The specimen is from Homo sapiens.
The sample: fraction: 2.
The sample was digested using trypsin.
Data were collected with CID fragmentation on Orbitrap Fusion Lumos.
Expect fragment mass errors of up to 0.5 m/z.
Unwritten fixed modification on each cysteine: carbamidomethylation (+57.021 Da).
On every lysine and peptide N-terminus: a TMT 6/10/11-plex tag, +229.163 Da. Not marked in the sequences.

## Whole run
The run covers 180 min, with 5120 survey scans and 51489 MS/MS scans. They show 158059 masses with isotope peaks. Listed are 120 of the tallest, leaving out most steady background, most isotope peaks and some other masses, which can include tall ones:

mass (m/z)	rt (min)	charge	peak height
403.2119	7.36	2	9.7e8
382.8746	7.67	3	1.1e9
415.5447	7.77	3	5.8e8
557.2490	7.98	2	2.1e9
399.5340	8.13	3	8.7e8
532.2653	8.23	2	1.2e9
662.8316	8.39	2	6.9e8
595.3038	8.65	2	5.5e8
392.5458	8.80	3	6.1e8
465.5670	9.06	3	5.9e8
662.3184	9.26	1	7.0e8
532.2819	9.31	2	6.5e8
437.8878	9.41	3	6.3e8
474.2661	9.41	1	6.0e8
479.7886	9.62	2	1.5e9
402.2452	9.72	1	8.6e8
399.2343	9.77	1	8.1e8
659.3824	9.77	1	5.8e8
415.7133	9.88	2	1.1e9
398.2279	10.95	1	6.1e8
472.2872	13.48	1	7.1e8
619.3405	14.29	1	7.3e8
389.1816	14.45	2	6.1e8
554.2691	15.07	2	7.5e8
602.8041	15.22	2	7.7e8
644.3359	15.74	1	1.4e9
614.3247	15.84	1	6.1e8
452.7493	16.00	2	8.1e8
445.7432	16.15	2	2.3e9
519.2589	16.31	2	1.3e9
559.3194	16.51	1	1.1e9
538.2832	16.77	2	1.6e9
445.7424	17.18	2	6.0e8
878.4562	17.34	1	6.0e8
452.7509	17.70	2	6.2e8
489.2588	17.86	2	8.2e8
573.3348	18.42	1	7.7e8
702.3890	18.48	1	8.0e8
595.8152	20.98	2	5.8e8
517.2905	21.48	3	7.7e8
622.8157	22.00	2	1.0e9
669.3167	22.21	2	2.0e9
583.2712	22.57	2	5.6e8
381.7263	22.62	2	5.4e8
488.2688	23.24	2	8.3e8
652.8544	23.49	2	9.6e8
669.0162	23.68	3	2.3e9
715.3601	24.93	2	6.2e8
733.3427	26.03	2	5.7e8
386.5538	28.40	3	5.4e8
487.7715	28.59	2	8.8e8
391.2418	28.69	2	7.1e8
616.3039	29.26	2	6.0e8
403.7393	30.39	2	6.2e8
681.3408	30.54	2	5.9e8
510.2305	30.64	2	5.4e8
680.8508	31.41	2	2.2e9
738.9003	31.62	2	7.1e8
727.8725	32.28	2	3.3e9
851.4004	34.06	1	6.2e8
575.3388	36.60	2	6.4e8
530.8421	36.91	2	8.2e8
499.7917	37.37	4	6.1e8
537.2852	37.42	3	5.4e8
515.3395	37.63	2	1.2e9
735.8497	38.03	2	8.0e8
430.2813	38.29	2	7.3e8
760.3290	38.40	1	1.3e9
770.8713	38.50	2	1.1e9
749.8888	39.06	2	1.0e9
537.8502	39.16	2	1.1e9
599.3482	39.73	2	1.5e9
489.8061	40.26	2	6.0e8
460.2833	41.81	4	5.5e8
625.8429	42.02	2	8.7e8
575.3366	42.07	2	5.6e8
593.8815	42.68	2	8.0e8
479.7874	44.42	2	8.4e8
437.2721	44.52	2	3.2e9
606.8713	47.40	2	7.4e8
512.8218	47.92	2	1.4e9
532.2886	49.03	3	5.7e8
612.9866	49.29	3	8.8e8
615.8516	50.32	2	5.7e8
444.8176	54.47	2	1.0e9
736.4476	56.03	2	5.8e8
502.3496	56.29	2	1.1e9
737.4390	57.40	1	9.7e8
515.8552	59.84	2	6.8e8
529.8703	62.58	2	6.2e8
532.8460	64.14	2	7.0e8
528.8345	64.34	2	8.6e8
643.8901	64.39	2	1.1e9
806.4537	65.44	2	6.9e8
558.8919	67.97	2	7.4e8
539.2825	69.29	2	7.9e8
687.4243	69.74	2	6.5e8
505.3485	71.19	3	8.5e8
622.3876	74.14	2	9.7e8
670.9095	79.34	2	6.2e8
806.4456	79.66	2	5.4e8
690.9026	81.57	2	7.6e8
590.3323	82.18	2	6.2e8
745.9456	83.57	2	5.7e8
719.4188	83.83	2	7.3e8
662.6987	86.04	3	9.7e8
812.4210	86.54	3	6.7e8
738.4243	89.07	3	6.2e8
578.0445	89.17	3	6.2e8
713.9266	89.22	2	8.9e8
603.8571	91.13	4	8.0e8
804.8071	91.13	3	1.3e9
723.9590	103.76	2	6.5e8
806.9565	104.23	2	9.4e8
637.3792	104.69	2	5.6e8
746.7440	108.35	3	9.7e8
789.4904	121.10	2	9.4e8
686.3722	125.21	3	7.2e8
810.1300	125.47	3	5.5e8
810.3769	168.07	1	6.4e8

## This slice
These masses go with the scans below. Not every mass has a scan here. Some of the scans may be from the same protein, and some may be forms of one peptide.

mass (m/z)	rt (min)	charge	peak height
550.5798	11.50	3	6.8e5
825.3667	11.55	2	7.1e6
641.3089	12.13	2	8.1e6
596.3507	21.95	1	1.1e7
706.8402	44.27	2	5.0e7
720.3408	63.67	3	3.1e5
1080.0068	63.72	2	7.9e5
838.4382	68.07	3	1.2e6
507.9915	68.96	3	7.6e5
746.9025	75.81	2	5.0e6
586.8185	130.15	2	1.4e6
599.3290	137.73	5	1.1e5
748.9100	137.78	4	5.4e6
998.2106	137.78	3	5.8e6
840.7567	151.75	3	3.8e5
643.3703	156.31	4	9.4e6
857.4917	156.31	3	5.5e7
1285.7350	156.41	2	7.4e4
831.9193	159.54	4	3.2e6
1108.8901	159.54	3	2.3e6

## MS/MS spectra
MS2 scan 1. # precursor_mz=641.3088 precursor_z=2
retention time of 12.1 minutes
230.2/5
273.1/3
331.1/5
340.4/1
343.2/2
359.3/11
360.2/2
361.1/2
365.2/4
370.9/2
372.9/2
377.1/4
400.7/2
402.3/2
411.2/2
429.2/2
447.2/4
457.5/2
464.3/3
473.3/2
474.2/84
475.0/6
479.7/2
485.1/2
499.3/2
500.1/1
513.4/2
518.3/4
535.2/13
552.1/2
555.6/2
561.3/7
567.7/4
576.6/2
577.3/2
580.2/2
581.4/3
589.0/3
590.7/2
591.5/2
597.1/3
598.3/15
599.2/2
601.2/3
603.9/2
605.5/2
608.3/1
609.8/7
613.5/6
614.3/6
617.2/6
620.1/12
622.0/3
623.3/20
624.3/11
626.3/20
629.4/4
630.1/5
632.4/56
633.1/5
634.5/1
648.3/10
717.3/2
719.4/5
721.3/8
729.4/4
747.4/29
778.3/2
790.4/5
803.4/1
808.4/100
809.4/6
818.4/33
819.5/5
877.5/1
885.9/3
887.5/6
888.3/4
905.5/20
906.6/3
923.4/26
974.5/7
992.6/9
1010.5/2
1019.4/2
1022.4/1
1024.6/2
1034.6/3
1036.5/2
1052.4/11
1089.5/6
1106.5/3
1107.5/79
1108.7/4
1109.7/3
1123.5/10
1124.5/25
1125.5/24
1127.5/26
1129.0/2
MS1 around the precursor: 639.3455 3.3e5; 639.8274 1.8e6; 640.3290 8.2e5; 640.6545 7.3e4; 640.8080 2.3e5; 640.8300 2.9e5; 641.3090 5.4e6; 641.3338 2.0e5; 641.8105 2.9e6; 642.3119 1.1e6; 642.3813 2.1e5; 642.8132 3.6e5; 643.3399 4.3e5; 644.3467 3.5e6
Peak annotations: 377.1 [y3 +SDR], 464.3 [y4 +S], 535.2 [y5 +A], 721.3 [y7 +SV], 808.4 [y8 +S], 923.4 [y9 +D], 359.3 [b1 +E], 474.2 [b2 +D], 561.3 [b3 +S], 648.3 [b4 +S], 747.4 [b5 +V], 818.4 [b6 +A], 905.5 [b7 +S], 992.6 [b8 +S], 1107.5 [b9 +D], 273.1 [y2-17], 447.2 [y4-17], 518.3 [y5-17], 729.4 [b5-18], 887.5 [b7-18], 974.5 [b8-18], 1089.5 [b9-18], 331.1 [a1], 632.4 [precursor-18(2+)], 475.0 [b2+i], 809.4 [y8+i], 819.5 [b6+i], 906.6 [b7+i], 1108.7 [b9+i]
Possible peptides:
* EDSSVASSDR (confidence 0.99)
Protein: Transcription regulator protein BACH1 (BACH1, O14867)

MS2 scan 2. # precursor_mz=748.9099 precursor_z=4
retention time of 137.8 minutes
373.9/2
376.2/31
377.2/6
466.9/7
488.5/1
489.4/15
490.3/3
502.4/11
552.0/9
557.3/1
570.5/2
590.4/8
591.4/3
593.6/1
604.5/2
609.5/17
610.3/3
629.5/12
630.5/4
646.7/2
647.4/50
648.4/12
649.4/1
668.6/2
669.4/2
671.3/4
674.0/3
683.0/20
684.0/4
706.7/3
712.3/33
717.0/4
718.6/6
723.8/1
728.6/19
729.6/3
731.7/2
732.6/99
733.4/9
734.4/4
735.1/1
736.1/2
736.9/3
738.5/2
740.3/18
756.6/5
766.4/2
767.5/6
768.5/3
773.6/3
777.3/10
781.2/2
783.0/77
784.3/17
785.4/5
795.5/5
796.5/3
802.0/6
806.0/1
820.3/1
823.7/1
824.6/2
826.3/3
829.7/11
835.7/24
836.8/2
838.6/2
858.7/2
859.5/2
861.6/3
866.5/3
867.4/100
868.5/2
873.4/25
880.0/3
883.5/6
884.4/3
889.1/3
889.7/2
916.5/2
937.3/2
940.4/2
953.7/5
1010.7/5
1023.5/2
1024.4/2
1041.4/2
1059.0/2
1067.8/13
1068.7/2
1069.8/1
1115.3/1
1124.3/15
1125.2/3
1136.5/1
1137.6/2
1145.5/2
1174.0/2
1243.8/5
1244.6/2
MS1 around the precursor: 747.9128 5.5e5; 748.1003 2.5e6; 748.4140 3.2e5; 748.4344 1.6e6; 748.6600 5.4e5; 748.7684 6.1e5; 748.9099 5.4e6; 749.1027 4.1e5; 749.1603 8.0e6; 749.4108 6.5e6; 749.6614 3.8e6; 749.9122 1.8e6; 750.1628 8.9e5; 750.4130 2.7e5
Peak annotations: 376.2 [y1 +K], 489.4 [y2 +L], 590.4 [y3 +T], 647.4 [y4 +G], 717.0 [y11(2+)], 795.5 [b5], 502.4 [b7(2+) +HA], 552.0 [b8(2+) +V], 609.5 [b9(2+) +D], 683.0 [b10(2+) +F], 732.6 [b11(2+) +V], 953.7 [b15(2+)], 1010.7 [b16(2+) +N], 1067.8 [b17(2+) +N], 1124.3 [b18(2+) +L], 629.5 [y4-18], 728.6 [y5-18], 377.2 [y1+i], 490.3 [y2+i], 591.4 [y3+i], 648.4 [y4+i], 729.6 [y5-18+i], 796.5 [b5+i]
Possible peptides:
* AYLFAHAVDFVPSEENNLVGTLK (confidence 0.99)
Protein: Pre-rRNA-processing protein TSR1 homolog (TSR1, Q2NL82)

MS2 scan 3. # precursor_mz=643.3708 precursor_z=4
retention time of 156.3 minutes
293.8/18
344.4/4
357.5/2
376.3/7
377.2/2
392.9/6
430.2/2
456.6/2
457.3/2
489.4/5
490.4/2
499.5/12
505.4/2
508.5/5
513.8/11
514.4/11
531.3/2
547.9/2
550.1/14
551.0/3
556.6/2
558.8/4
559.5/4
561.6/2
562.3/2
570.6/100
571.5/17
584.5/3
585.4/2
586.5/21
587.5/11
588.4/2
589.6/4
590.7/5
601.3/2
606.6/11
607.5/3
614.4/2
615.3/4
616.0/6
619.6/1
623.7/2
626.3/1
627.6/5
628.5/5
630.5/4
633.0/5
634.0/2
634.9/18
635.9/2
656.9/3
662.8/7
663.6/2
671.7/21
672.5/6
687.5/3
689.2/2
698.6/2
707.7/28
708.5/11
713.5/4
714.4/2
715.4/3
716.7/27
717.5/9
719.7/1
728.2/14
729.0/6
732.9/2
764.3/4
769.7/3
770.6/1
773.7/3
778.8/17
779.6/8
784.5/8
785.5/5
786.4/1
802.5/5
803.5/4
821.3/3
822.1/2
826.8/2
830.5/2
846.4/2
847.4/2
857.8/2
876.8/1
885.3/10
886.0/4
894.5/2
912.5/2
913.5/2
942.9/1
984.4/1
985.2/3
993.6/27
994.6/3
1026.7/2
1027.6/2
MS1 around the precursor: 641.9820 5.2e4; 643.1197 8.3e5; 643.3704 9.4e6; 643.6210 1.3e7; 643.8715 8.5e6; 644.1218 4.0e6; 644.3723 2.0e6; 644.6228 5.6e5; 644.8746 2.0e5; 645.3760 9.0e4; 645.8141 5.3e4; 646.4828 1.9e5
Peak annotations: 376.3 [y1 +K], 489.4 [y2 +L], 586.5 [y3 +P], 293.8 [y3(2+)], 687.5 [y4 +T], 802.5 [y5 +D], 716.7 [y11(2+)], 584.5 [b3 +ILQ], 713.5 [b4 +E], 912.5 [b6 +AQ], 513.8 [b7(2+) +N], 570.6 [b8(2+) +L], 671.7 [b10(2+) +MA], 728.2 [b11(2+) +L], 778.8 [b12(2+) +T], 606.6 [y9-18(2+)], 885.3 [b14(2+) or y14-18(2+)], 377.2 [y1+i], 490.4 [y2+i], 587.5 [y3+i], 714.4 [b4+i], 913.5 [b6+i]
Possible peptides:
* ILQEAQNLMALTNVDTPLK (confidence 0.99)
Protein: Cell division cycle 5-like protein (CDC5L, Q99459)

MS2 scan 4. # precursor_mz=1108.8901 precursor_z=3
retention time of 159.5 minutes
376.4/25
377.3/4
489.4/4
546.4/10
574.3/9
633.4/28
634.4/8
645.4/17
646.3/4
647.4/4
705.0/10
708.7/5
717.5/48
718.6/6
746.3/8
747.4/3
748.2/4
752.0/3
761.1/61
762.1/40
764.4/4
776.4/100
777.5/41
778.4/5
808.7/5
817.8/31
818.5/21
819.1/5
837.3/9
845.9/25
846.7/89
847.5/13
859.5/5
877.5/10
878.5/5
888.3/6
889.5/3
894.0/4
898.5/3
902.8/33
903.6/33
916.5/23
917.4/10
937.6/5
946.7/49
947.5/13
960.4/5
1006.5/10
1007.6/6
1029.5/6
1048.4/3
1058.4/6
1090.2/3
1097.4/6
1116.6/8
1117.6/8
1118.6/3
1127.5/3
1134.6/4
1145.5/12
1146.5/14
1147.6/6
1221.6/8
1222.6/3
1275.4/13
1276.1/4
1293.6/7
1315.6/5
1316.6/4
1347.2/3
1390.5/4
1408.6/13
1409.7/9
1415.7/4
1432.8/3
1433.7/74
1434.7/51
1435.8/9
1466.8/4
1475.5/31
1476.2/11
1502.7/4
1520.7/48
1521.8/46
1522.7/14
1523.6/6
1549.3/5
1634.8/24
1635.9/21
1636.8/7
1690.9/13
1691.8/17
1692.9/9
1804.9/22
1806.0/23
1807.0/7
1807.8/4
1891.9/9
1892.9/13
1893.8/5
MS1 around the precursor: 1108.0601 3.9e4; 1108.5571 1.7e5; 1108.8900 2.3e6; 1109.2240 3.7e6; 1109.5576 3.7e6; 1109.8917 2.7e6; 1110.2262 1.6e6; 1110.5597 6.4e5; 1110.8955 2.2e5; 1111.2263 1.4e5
Peak annotations: 376.4 [y1 +K], 489.4 [y2 +I], 546.4 [y3 +G], 633.4 [y4 +S], 877.5 [y6 +DE], 1006.5 [y7 +E], 1134.6 [y8 +Q], 1221.6 [y9 +S], 1433.7 [y11 +PD], 717.5 [y11(2+)], 1520.7 [y12 +S], 761.1 [y12(2+)], 817.8 [y13(2+) +L], 1690.9 [y14 +G], 845.9 [y14(2+)], 1090.2 [y18(2+)], 1275.4 [y21(2+) +PSW], 574.3 [b3 +MNV], 645.4 [b4 +A], 776.4 [b5 +M], 960.4 [b7 +PS], 1146.5 [b8 +W], 1293.6 [b9 +F], 1408.6 [b10 +D], 705.0 [b10(2+)], 1634.8 [b12 +II], 1691.8 [b13 +G], 846.7 [b13(2+)], 1804.9 [b14 +L], 1891.9 [b15 +S], 946.7 [b15(2+)], 1475.5 [b25(2+)], 859.5 [y6-18], 1116.6 [y8-18], 1415.7 [y11-18], 1502.7 [y12-18], 937.6 [b15-18(2+)], 902.8 [y15(2+) or b14(2+)], 377.3 [y1+i], 634.4 [y4+i], 646.3 [b4+i], 777.5 [b5+i], 878.5 [y6+i], 1147.6 [b8+i], 1222.6 [y9+i], 1409.7 [b10+i], 1434.7 [y11+i], 1635.9 [b12+i], 1692.9 [b13+i], 1806.0 [b14+i], 1892.9 [b15+i]
Possible peptides:
* MNVAMPSWFDIIGLSPDSQEDESGIK (confidence 0.99)
Protein: Acyl-protein thioesterase 1 (LYPLA1, O75608)

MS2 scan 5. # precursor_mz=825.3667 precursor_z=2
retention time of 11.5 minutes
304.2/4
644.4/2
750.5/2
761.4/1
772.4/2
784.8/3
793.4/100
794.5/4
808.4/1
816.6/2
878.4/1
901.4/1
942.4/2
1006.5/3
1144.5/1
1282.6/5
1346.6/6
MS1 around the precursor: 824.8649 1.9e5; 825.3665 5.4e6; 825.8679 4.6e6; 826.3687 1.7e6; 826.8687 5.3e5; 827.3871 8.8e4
Peak annotations: 304.2 [y2 +ER], 644.4 [y5 +PQD], 772.4 [y6 +Q], 901.4 [y7 +E], 1144.5 [y9 +NE], 878.4 [b5], 1006.5 [b6 +Q], 1346.6 [b9 +PQD], 816.6 [precursor-18(2+)]
Possible peptides:
* M(+15.99)ENEEQPQDER (confidence 0.90)
Protein: Transcription elongation factor A protein-like 4 (TCEAL4, Q96EI5)

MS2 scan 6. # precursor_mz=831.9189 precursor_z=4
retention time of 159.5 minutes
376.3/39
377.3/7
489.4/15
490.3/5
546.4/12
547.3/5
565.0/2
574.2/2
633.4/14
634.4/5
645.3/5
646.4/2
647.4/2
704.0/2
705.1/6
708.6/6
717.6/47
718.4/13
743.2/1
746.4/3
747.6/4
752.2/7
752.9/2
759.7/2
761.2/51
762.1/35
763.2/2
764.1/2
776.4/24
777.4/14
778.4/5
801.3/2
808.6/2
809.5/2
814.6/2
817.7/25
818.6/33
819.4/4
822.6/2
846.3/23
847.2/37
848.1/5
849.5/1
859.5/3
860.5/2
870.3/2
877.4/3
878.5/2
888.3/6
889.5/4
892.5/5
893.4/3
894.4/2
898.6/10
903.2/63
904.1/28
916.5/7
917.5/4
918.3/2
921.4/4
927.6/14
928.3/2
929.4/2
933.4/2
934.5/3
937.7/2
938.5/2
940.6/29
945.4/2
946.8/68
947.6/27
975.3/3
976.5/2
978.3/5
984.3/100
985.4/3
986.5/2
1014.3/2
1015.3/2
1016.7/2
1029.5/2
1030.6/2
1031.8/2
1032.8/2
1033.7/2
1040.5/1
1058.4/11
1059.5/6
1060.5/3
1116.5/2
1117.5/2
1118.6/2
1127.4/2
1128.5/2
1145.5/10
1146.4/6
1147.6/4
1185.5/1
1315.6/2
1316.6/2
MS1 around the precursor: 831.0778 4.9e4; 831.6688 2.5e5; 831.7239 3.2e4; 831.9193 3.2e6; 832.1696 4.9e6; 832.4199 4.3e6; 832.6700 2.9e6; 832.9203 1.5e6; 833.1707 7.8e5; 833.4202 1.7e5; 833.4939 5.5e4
Same neutral mass as scan 4, at another charge and at about the same time. Shared peaks include scan 4's b15(2+), y1, y2, y3, y4, y6, y11(2+) and y13(2+).
Peak annotations: 376.3 [y1 +K], 489.4 [y2 +I], 546.4 [y3 +G], 633.4 [y4 +S], 877.4 [y6 +DE], 717.6 [y11(2+)], 817.7 [y13(2+) +LS], 1016.7 [y17(2+)], 645.3 [b4], 776.4 [b5 +M], 903.2 [b14(2+)], 946.8 [b15(2+) +S], 859.5 [y6-18], 1116.5 [y8-18], 761.2 [y12(2+) or b11(2+)], 846.3 [y14(2+) or b13(2+)], 377.3 [y1+i], 490.3 [y2+i], 547.3 [y3+i], 634.4 [y4+i], 646.4 [b4+i], 777.4 [b5+i], 860.5 [y6-18+i], 878.5 [y6+i]
Possible peptides:
* MNVAMPSWFDIIGLSPDSQEDESGIK (confidence 0.99)
Protein: Acyl-protein thioesterase 1 (LYPLA1, O75608)

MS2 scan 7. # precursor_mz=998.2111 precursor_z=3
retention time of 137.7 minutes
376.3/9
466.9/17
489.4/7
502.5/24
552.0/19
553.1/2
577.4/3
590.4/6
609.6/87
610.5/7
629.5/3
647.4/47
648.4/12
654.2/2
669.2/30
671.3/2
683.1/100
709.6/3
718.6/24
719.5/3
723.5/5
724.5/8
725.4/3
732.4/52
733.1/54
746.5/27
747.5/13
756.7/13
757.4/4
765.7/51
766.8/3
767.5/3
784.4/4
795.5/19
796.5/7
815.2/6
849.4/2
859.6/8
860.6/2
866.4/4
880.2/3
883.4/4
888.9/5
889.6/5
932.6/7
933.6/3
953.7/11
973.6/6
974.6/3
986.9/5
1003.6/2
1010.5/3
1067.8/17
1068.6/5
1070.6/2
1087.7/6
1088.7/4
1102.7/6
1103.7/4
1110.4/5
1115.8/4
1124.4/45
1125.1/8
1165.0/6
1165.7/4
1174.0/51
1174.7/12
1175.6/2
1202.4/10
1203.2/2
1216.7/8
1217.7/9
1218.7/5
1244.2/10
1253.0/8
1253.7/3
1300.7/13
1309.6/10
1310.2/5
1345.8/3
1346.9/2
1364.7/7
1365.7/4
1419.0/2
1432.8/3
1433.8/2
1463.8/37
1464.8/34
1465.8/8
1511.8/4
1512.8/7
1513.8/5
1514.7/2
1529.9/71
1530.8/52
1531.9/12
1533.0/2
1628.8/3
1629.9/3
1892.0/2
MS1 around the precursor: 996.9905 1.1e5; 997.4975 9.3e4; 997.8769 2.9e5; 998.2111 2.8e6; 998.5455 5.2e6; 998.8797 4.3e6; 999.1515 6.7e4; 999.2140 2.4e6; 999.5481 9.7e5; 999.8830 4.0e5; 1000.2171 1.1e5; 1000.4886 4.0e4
Same neutral mass as scan 2, in a different charge state and at about the same time. Shared peaks include that scan's b15(2+), b16(2+), b17(2+), b18(2+), y1, y2, y3 and y4.
Peak annotations: 376.3 [y1 +K], 489.4 [y2 +L], 590.4 [y3 +T], 647.4 [y4 +G], 746.5 [y5 +V], 859.6 [y6 +L], 973.6 [y7 +N], 1087.7 [y8 +N], 1216.7 [y9 +E], 1345.8 [y10 +E], 1432.8 [y11 +S], 1529.9 [y12 +P], 765.7 [y12(2+)], 1628.8 [y13 +V], 577.4 [b3 +AYL], 724.5 [b4 +F], 795.5 [b5 +A], 932.6 [b6 +H], 466.9 [b6(2+)], 1003.6 [b7 +A], 502.5 [b7(2+)], 1102.7 [b8 +V], 552.0 [b8(2+)], 1217.7 [b9 +D], 609.6 [b9(2+)], 1364.7 [b10 +F], 683.1 [b10(2+)], 1463.8 [b11 +V], 732.4 [b11(2+)], 953.7 [b15(2+)], 1010.5 [b16(2+) +N], 1067.8 [b17(2+) +N], 1124.4 [b18(2+) +L], 1174.0 [b19(2+) +V], 1202.4 [b20(2+) +G], 1309.6 [b22(2+) +TL], 629.5 [y4-18], 1511.8 [y12-18], 1512.8 [y12-17], 756.7 [y12-18(2+)], 767.5 [a5], 648.4 [y4+i], 725.4 [b4+i], 747.5 [y5+i], 796.5 [b5+i], 860.6 [y6+i], 933.6 [b6+i], 974.6 [y7+i], 1088.7 [y8+i], 1103.7 [b8+i], 1218.7 [b9+i], 1365.7 [b10+i], 1433.8 [y11+i], 1464.8 [b11+i], 1513.8 [y12-17+i], 1530.8 [y12+i]
Possible peptides:
* AYLFAHAVDFVPSEENNLVGTLK (confidence 0.99)
Protein: Pre-rRNA-processing protein TSR1 homolog (TSR1, Q2NL82)

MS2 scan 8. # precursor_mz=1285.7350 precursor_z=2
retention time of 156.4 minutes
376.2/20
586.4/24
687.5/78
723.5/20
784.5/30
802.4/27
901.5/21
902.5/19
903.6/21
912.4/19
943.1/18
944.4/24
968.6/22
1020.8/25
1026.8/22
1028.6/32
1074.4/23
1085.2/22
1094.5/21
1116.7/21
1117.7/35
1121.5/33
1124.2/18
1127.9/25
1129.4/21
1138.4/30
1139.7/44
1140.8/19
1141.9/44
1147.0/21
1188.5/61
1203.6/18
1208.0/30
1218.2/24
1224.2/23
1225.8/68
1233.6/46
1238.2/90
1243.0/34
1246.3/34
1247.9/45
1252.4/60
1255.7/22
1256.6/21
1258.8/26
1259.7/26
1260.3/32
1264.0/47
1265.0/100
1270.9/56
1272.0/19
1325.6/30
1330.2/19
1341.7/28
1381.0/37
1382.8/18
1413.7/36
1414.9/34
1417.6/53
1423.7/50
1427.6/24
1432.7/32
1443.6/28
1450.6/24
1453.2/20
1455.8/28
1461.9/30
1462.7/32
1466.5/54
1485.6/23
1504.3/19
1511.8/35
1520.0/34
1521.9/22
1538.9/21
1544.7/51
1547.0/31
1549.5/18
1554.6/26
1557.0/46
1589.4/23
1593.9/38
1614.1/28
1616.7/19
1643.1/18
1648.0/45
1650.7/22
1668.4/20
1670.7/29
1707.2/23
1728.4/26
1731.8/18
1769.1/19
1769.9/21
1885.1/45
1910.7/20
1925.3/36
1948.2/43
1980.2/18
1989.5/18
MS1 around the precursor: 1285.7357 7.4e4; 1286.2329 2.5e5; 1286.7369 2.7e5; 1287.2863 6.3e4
The same neutral mass as scan 3, at another charge and at about the same time. Shared peaks include scan 3's b6, y1, y3, y4 and y5.
Peak annotations: 376.2 [y1 +K], 586.4 [y3 +PL], 687.5 [y4 +T], 802.4 [y5 +D], 901.5 [y6 +V], 1116.7 [y8 +TN], 1544.7 [y12], 784.5 [b5], 912.4 [b6 +Q], 1026.8 [b7 +N], 1139.7 [b8 +L], 1270.9 [b9 +M], 1341.7 [b10 +A], 1769.1 [b14], 1538.9 [b12-17], 1140.8 [b8+i], 1272.0 [b9+i]
Possible peptides:
* ILQEAQNLMALTNVDTPLK (confidence 0.99)
Protein: Cell division cycle 5-like protein (CDC5L, Q99459)

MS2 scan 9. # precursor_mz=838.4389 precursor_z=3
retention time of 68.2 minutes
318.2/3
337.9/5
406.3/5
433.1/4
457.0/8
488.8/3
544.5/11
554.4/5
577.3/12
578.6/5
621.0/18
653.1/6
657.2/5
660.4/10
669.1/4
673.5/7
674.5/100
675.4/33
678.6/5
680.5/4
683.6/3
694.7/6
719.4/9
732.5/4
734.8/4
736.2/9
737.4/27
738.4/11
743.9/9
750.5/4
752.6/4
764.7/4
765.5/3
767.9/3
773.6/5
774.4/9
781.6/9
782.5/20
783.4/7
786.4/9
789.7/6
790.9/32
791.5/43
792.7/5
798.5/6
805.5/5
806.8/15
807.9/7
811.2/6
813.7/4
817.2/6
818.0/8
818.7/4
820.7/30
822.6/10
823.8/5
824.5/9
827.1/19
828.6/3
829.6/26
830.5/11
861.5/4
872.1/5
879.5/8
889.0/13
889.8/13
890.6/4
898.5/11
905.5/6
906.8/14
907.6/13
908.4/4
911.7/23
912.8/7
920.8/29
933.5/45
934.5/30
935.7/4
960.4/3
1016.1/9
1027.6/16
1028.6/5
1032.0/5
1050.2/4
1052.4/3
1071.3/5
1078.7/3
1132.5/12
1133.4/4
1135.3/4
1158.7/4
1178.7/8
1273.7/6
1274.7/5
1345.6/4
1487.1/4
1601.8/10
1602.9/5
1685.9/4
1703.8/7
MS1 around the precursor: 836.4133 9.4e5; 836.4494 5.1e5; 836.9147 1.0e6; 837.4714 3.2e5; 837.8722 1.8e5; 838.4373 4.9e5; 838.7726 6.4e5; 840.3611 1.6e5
Peak annotations: 577.3 [y4], 674.5 [y5 +P], 406.3 [y6(2+) +H], 457.0 [y7(2+) +T], 1027.6 [y8 +D], 621.0 [y10(2+) +NV], 678.6 [y11(2+) +D], 790.9 [y13(2+) +PQ], 889.0 [y15(2+) +PV], 737.4 [b5], 933.5 [b7 +PV], 1158.7 [b9 +PQ], 1273.7 [b10 +D], 743.9 [b12(2+) +NV], 1601.8 [b13 +D], 920.8 [b15(2+) +TH], 719.4 [b5-18], 1032.0 [b18-18(2+)], 675.4 [y5+i], 738.4 [b5+i], 934.5 [b7+i], 1028.6 [y8+i], 1274.7 [b10+i], 1602.9 [b13+i]
Possible peptides:
* SVSSFPVPQDNVDTHPGSGK (confidence 0.99)
Protein: Autophagy-related protein 16-1 (ATG16L1, Q676U5)

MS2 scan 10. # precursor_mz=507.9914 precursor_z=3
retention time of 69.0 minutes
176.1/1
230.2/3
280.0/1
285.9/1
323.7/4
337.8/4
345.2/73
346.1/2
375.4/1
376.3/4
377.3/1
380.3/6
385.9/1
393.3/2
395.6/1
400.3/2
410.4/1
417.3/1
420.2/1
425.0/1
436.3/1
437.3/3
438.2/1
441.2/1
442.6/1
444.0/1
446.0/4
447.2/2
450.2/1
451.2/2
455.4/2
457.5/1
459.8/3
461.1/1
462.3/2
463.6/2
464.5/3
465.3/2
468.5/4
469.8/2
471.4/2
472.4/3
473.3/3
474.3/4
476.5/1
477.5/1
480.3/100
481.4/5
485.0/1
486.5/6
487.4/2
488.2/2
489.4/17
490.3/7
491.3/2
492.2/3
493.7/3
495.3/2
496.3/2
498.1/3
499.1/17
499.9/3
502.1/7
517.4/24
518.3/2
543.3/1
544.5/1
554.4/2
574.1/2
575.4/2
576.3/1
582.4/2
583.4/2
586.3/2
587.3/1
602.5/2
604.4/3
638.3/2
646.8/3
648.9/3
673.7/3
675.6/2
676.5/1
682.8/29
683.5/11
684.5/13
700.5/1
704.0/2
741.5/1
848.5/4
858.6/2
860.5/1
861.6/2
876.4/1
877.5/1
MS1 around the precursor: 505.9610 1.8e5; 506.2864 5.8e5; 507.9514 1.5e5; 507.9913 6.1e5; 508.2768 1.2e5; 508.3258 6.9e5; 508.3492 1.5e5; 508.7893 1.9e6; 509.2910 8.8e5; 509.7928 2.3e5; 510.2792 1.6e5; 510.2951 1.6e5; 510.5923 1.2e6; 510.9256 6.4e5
Peak annotations: 489.4 [y2 +IK], 604.4 [y3 +D], 848.5 [y5 +PF], 468.5 [y6(2+) +S], 517.4 [b5(2+)], 472.4 [y2-17], 490.3 [y2+i]
Possible peptides:
* KSPFDIK (confidence 0.90)
Protein: RNA helicase aquarius (AQR, O60306)

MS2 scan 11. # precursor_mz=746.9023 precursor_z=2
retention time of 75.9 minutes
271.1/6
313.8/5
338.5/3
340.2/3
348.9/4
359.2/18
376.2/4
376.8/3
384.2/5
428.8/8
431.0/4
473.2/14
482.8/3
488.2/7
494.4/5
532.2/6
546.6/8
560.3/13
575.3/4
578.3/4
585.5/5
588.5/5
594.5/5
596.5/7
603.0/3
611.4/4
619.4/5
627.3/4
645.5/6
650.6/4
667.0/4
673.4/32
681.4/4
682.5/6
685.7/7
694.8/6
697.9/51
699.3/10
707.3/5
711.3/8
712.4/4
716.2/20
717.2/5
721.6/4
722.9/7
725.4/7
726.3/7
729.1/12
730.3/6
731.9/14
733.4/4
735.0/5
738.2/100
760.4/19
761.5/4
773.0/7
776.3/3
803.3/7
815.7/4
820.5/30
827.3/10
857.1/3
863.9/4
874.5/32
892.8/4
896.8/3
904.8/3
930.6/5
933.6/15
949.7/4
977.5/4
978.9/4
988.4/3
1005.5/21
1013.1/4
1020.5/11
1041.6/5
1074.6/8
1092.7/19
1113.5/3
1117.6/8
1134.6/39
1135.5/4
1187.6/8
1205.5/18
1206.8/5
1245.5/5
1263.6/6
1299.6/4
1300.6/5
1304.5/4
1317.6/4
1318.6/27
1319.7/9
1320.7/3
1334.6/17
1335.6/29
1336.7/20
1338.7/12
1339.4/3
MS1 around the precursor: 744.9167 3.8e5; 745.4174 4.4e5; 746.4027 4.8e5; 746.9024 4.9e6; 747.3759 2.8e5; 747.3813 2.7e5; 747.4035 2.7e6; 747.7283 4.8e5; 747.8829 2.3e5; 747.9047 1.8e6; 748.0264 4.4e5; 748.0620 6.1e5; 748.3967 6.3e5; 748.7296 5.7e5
Peak annotations: 619.4 [y5], 733.4 [y6 +N], 820.5 [y7 +S], 933.6 [y8 +I], 1020.5 [y9 +S], 1134.6 [y10 +N], 359.2 [b1 +E], 473.2 [b2 +N], 560.3 [b3 +S], 673.4 [b4 +I], 760.4 [b5 +S], 874.5 [b6 +N], 1005.5 [b7 +M], 1092.7 [b8 +S], 1205.5 [b9 +L], 1318.6 [b10 +L], 1117.6 [y10-17], 988.4 [b7-17], 1074.6 [b8-18], 1187.6 [b9-18], 1300.6 [b10-18], 977.5 [a7], 738.2 [precursor-18(2+)], 761.5 [b5+i], 1135.5 [y10+i], 1319.7 [b10+i]
Possible peptides:
* ENSISNMSLLR (confidence 0.99)
Protein: Sickle tail protein homolog (KIAA1217, Q5T5P2)

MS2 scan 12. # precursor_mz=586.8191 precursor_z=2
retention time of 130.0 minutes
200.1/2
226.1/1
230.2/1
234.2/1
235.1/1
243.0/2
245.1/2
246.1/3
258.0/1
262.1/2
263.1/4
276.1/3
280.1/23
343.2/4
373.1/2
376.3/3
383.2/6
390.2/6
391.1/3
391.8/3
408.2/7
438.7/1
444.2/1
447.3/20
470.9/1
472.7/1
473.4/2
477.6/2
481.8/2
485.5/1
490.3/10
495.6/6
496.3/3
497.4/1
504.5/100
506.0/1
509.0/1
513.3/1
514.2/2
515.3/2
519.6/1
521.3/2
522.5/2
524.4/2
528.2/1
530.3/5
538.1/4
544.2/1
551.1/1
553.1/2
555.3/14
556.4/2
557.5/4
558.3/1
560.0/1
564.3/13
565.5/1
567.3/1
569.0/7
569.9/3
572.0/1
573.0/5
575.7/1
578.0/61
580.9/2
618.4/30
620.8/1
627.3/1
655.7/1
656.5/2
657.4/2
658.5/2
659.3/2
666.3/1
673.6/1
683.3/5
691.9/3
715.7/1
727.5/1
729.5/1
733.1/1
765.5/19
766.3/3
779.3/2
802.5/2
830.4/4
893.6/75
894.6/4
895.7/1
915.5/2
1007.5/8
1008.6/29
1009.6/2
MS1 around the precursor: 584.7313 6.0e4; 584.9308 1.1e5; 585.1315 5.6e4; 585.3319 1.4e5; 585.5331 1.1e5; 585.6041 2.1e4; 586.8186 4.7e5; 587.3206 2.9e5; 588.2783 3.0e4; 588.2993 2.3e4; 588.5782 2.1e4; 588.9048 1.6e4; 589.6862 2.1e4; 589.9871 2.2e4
Peak annotations: 280.1 [y2 +NF], 408.2 [y3 +Q], 555.3 [y4 +F], 683.3 [y5 +Q], 830.4 [y6 +F], 343.2 [b1 +I], 490.3 [b2 +F], 618.4 [b3 +Q], 765.5 [b4 +F], 893.6 [b5 +Q], 1007.5 [b6 +N], 262.1 [y2-18], 263.1 [y2-17], 390.2 [y3-18], 578.0 [precursor-18(2+)], 556.4 [y4+i], 766.3 [b4+i], 894.6 [b5+i]
Possible peptides:
* IFQFQNF (confidence 0.99)
Protein: Pre-rRNA-processing protein TSR1 homolog (TSR1, Q2NL82)

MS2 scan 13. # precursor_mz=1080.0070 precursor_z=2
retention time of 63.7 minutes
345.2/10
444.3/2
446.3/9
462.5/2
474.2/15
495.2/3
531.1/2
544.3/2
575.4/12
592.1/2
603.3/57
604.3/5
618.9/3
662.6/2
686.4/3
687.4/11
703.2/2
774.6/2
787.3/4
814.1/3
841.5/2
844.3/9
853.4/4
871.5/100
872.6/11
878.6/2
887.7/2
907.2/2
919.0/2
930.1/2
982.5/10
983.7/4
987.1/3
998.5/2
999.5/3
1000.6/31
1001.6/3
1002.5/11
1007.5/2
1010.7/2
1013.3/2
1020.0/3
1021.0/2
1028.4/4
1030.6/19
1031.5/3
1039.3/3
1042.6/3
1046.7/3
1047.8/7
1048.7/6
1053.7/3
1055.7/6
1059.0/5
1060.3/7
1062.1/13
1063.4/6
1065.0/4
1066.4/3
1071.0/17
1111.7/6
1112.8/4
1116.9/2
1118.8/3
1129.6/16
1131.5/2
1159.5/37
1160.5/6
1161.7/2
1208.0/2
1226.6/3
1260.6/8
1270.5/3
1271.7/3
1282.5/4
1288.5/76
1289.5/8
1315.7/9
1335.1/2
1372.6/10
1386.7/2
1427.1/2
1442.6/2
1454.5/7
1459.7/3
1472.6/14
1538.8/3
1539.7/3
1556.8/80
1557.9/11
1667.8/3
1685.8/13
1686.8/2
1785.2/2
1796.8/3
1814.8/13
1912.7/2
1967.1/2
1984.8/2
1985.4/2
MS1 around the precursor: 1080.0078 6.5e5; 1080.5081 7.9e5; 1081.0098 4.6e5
Peak annotations: 687.4 [y6], 871.5 [y8 +PS], 1000.6 [y9 +E], 1129.6 [y10 +E], 1315.7 [y11 +W], 1372.6 [y12 +G], 1459.7 [y13 +S], 1556.8 [y14 +P], 1685.8 [y15 +E], 1814.8 [y16 +E], 345.2 [b1 +D], 474.2 [b2 +E], 603.3 [b3 +E], 787.3 [b5 +PS], 844.3 [b6 +G], 1030.6 [b7 +W], 1159.5 [b8 +E], 1288.5 [b9 +E], 1472.6 [b11 +PS], 1984.8 [b16], 444.3 [y4-18], 853.4 [y8-18], 982.5 [y9-18], 1442.6 [y13-17], 1667.8 [y15-18], 1796.8 [y16-18], 1270.5 [b9-18], 1454.5 [b11-18], 446.3 [a2], 575.4 [a3], 1002.5 [a7], 1131.5 [a8], 1260.6 [a9], 1071.0 [precursor-18(2+)], 604.3 [b3+i], 872.6 [y8+i], 983.7 [y9-18+i], 1001.6 [y9+i], 1031.5 [b7+i], 1160.5 [b8+i], 1271.7 [b9-18+i], 1289.5 [b9+i], 1557.9 [y14+i], 1686.8 [y15+i]
Possible peptides:
* DEEPSGWEEPSPQSISR (confidence 0.99)
Protein: Trinucleotide repeat-containing gene 6B protein (TNRC6B, Q9UPQ9)

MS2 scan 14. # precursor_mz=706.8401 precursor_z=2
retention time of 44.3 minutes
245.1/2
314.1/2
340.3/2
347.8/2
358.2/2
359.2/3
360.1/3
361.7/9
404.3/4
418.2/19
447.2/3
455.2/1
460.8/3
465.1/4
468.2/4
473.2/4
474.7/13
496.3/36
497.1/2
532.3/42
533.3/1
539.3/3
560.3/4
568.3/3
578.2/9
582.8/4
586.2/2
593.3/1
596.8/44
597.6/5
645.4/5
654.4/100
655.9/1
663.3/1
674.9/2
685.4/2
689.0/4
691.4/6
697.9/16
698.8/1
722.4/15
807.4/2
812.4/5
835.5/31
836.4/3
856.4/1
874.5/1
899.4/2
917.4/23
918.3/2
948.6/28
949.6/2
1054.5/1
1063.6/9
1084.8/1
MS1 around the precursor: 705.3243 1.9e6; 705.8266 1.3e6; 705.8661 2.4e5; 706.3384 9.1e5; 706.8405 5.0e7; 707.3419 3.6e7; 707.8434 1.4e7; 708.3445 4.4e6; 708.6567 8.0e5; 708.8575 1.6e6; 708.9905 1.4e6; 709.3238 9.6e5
Peak annotations: 465.1 [y4], 578.2 [y5 +L], 691.4 [y6 +I], 917.4 [y8 +PE], 359.2 [b1 +E], 496.3 [b2 +H], 722.4 [b4 +PE], 835.5 [b5 +I], 418.2 [b5(2+)], 948.6 [b6 +L], 474.7 [b6(2+)], 1063.6 [b7 +D], 532.3 [b7(2+)], 596.8 [b8(2+) +E], 654.4 [b9(2+) +D], 447.2 [y4-18], 560.3 [y5-18], 899.4 [y8-18], 468.2 [a2], 697.9 [precursor-18(2+)], 836.4 [b5+i], 918.3 [y8+i], 949.6 [b6+i]
Possible peptides:
* EHPEILDEDS (confidence 0.99)
Protein: Probable tRNA(His) guanylyltransferase (THG1L, Q9NWX6)

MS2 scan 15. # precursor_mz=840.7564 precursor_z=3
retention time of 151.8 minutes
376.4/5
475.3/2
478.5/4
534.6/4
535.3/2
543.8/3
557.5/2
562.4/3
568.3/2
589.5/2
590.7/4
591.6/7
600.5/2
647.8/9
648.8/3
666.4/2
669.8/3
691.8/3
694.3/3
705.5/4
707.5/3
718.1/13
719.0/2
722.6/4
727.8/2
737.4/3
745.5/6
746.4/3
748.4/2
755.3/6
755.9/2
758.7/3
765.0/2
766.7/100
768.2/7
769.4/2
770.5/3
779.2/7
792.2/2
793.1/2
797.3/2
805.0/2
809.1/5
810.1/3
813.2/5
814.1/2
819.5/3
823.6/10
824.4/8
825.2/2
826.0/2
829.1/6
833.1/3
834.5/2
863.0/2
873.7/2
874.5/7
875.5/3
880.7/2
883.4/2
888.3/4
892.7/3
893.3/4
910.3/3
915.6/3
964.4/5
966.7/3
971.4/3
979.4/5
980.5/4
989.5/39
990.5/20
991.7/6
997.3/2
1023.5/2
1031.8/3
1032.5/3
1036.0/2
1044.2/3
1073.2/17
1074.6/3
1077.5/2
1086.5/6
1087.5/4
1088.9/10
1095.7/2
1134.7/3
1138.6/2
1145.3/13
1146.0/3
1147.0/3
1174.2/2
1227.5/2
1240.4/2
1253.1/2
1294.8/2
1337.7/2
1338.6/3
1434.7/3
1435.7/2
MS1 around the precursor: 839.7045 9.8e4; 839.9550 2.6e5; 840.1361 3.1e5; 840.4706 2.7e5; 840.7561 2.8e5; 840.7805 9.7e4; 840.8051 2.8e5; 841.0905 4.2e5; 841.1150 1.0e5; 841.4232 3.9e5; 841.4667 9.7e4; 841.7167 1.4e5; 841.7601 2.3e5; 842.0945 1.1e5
Peak annotations: 964.4 [y8], 1077.5 [y9 +L], 1337.7 [y11 +PY], 1434.7 [y12 +P], 718.1 [y12(2+)], 766.7 [y13(2+) +P], 823.6 [y14(2+) +D], 874.5 [b6], 989.5 [b7 +D], 1086.5 [b8 +P], 1088.9 [b17(2+)], 1145.3 [b18(2+) +L], 971.4 [b7-18], 875.5 [b6+i], 990.5 [b7+i], 1087.5 [b8+i], 1435.7 [y12+i]
Possible peptides:
* LSSEVEDPPPYLMMDELLGR (confidence 0.90)
Protein: Mitochondrial tRNA methylthiotransferase CDK5RAP1 (CDK5RAP1, Q96SZ6)

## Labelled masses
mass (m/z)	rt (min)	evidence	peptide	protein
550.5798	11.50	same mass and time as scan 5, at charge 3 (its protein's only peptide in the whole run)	M(+15.99)ENEEQPQDER	TCEAL4 (rests on one peptide)
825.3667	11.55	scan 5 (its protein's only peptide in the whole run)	M(+15.99)ENEEQPQDER	TCEAL4 (rests on one peptide)
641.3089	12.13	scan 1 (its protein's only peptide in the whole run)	EDSSVASSDR	BACH1 (rests on one peptide)
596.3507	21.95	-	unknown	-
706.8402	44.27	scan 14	EHPEILDEDS	THG1L
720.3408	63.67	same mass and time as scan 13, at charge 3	DEEPSGWEEPSPQSISR	TNRC6B
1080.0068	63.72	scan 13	DEEPSGWEEPSPQSISR	TNRC6B
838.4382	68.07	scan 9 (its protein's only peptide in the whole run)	SVSSFPVPQDNVDTHPGSGK	ATG16L1 (rests on one peptide)
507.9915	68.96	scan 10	KSPFDIK	AQR
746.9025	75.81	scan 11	ENSISNMSLLR	KIAA1217
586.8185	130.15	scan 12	IFQFQNF	TSR1
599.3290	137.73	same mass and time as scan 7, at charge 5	AYLFAHAVDFVPSEENNLVGTLK	TSR1
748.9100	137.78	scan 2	AYLFAHAVDFVPSEENNLVGTLK	TSR1
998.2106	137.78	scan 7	AYLFAHAVDFVPSEENNLVGTLK	TSR1
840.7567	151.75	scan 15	LSSEVEDPPPYLMMDELLGR	CDK5RAP1
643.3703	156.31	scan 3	ILQEAQNLMALTNVDTPLK	CDC5L
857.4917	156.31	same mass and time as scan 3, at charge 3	ILQEAQNLMALTNVDTPLK	CDC5L
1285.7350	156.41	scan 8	ILQEAQNLMALTNVDTPLK	CDC5L
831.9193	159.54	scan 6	MNVAMPSWFDIIGLSPDSQEDESGIK	LYPLA1
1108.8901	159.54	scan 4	MNVAMPSWFDIIGLSPDSQEDESGIK	LYPLA1

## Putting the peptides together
- Scans 2, 7 and 12: 2 peptides of Pre-rRNA-processing protein TSR1 homolog (TSR1, Q2NL82). These scans cover residues 251-273 and 527-533 of its 804 residues.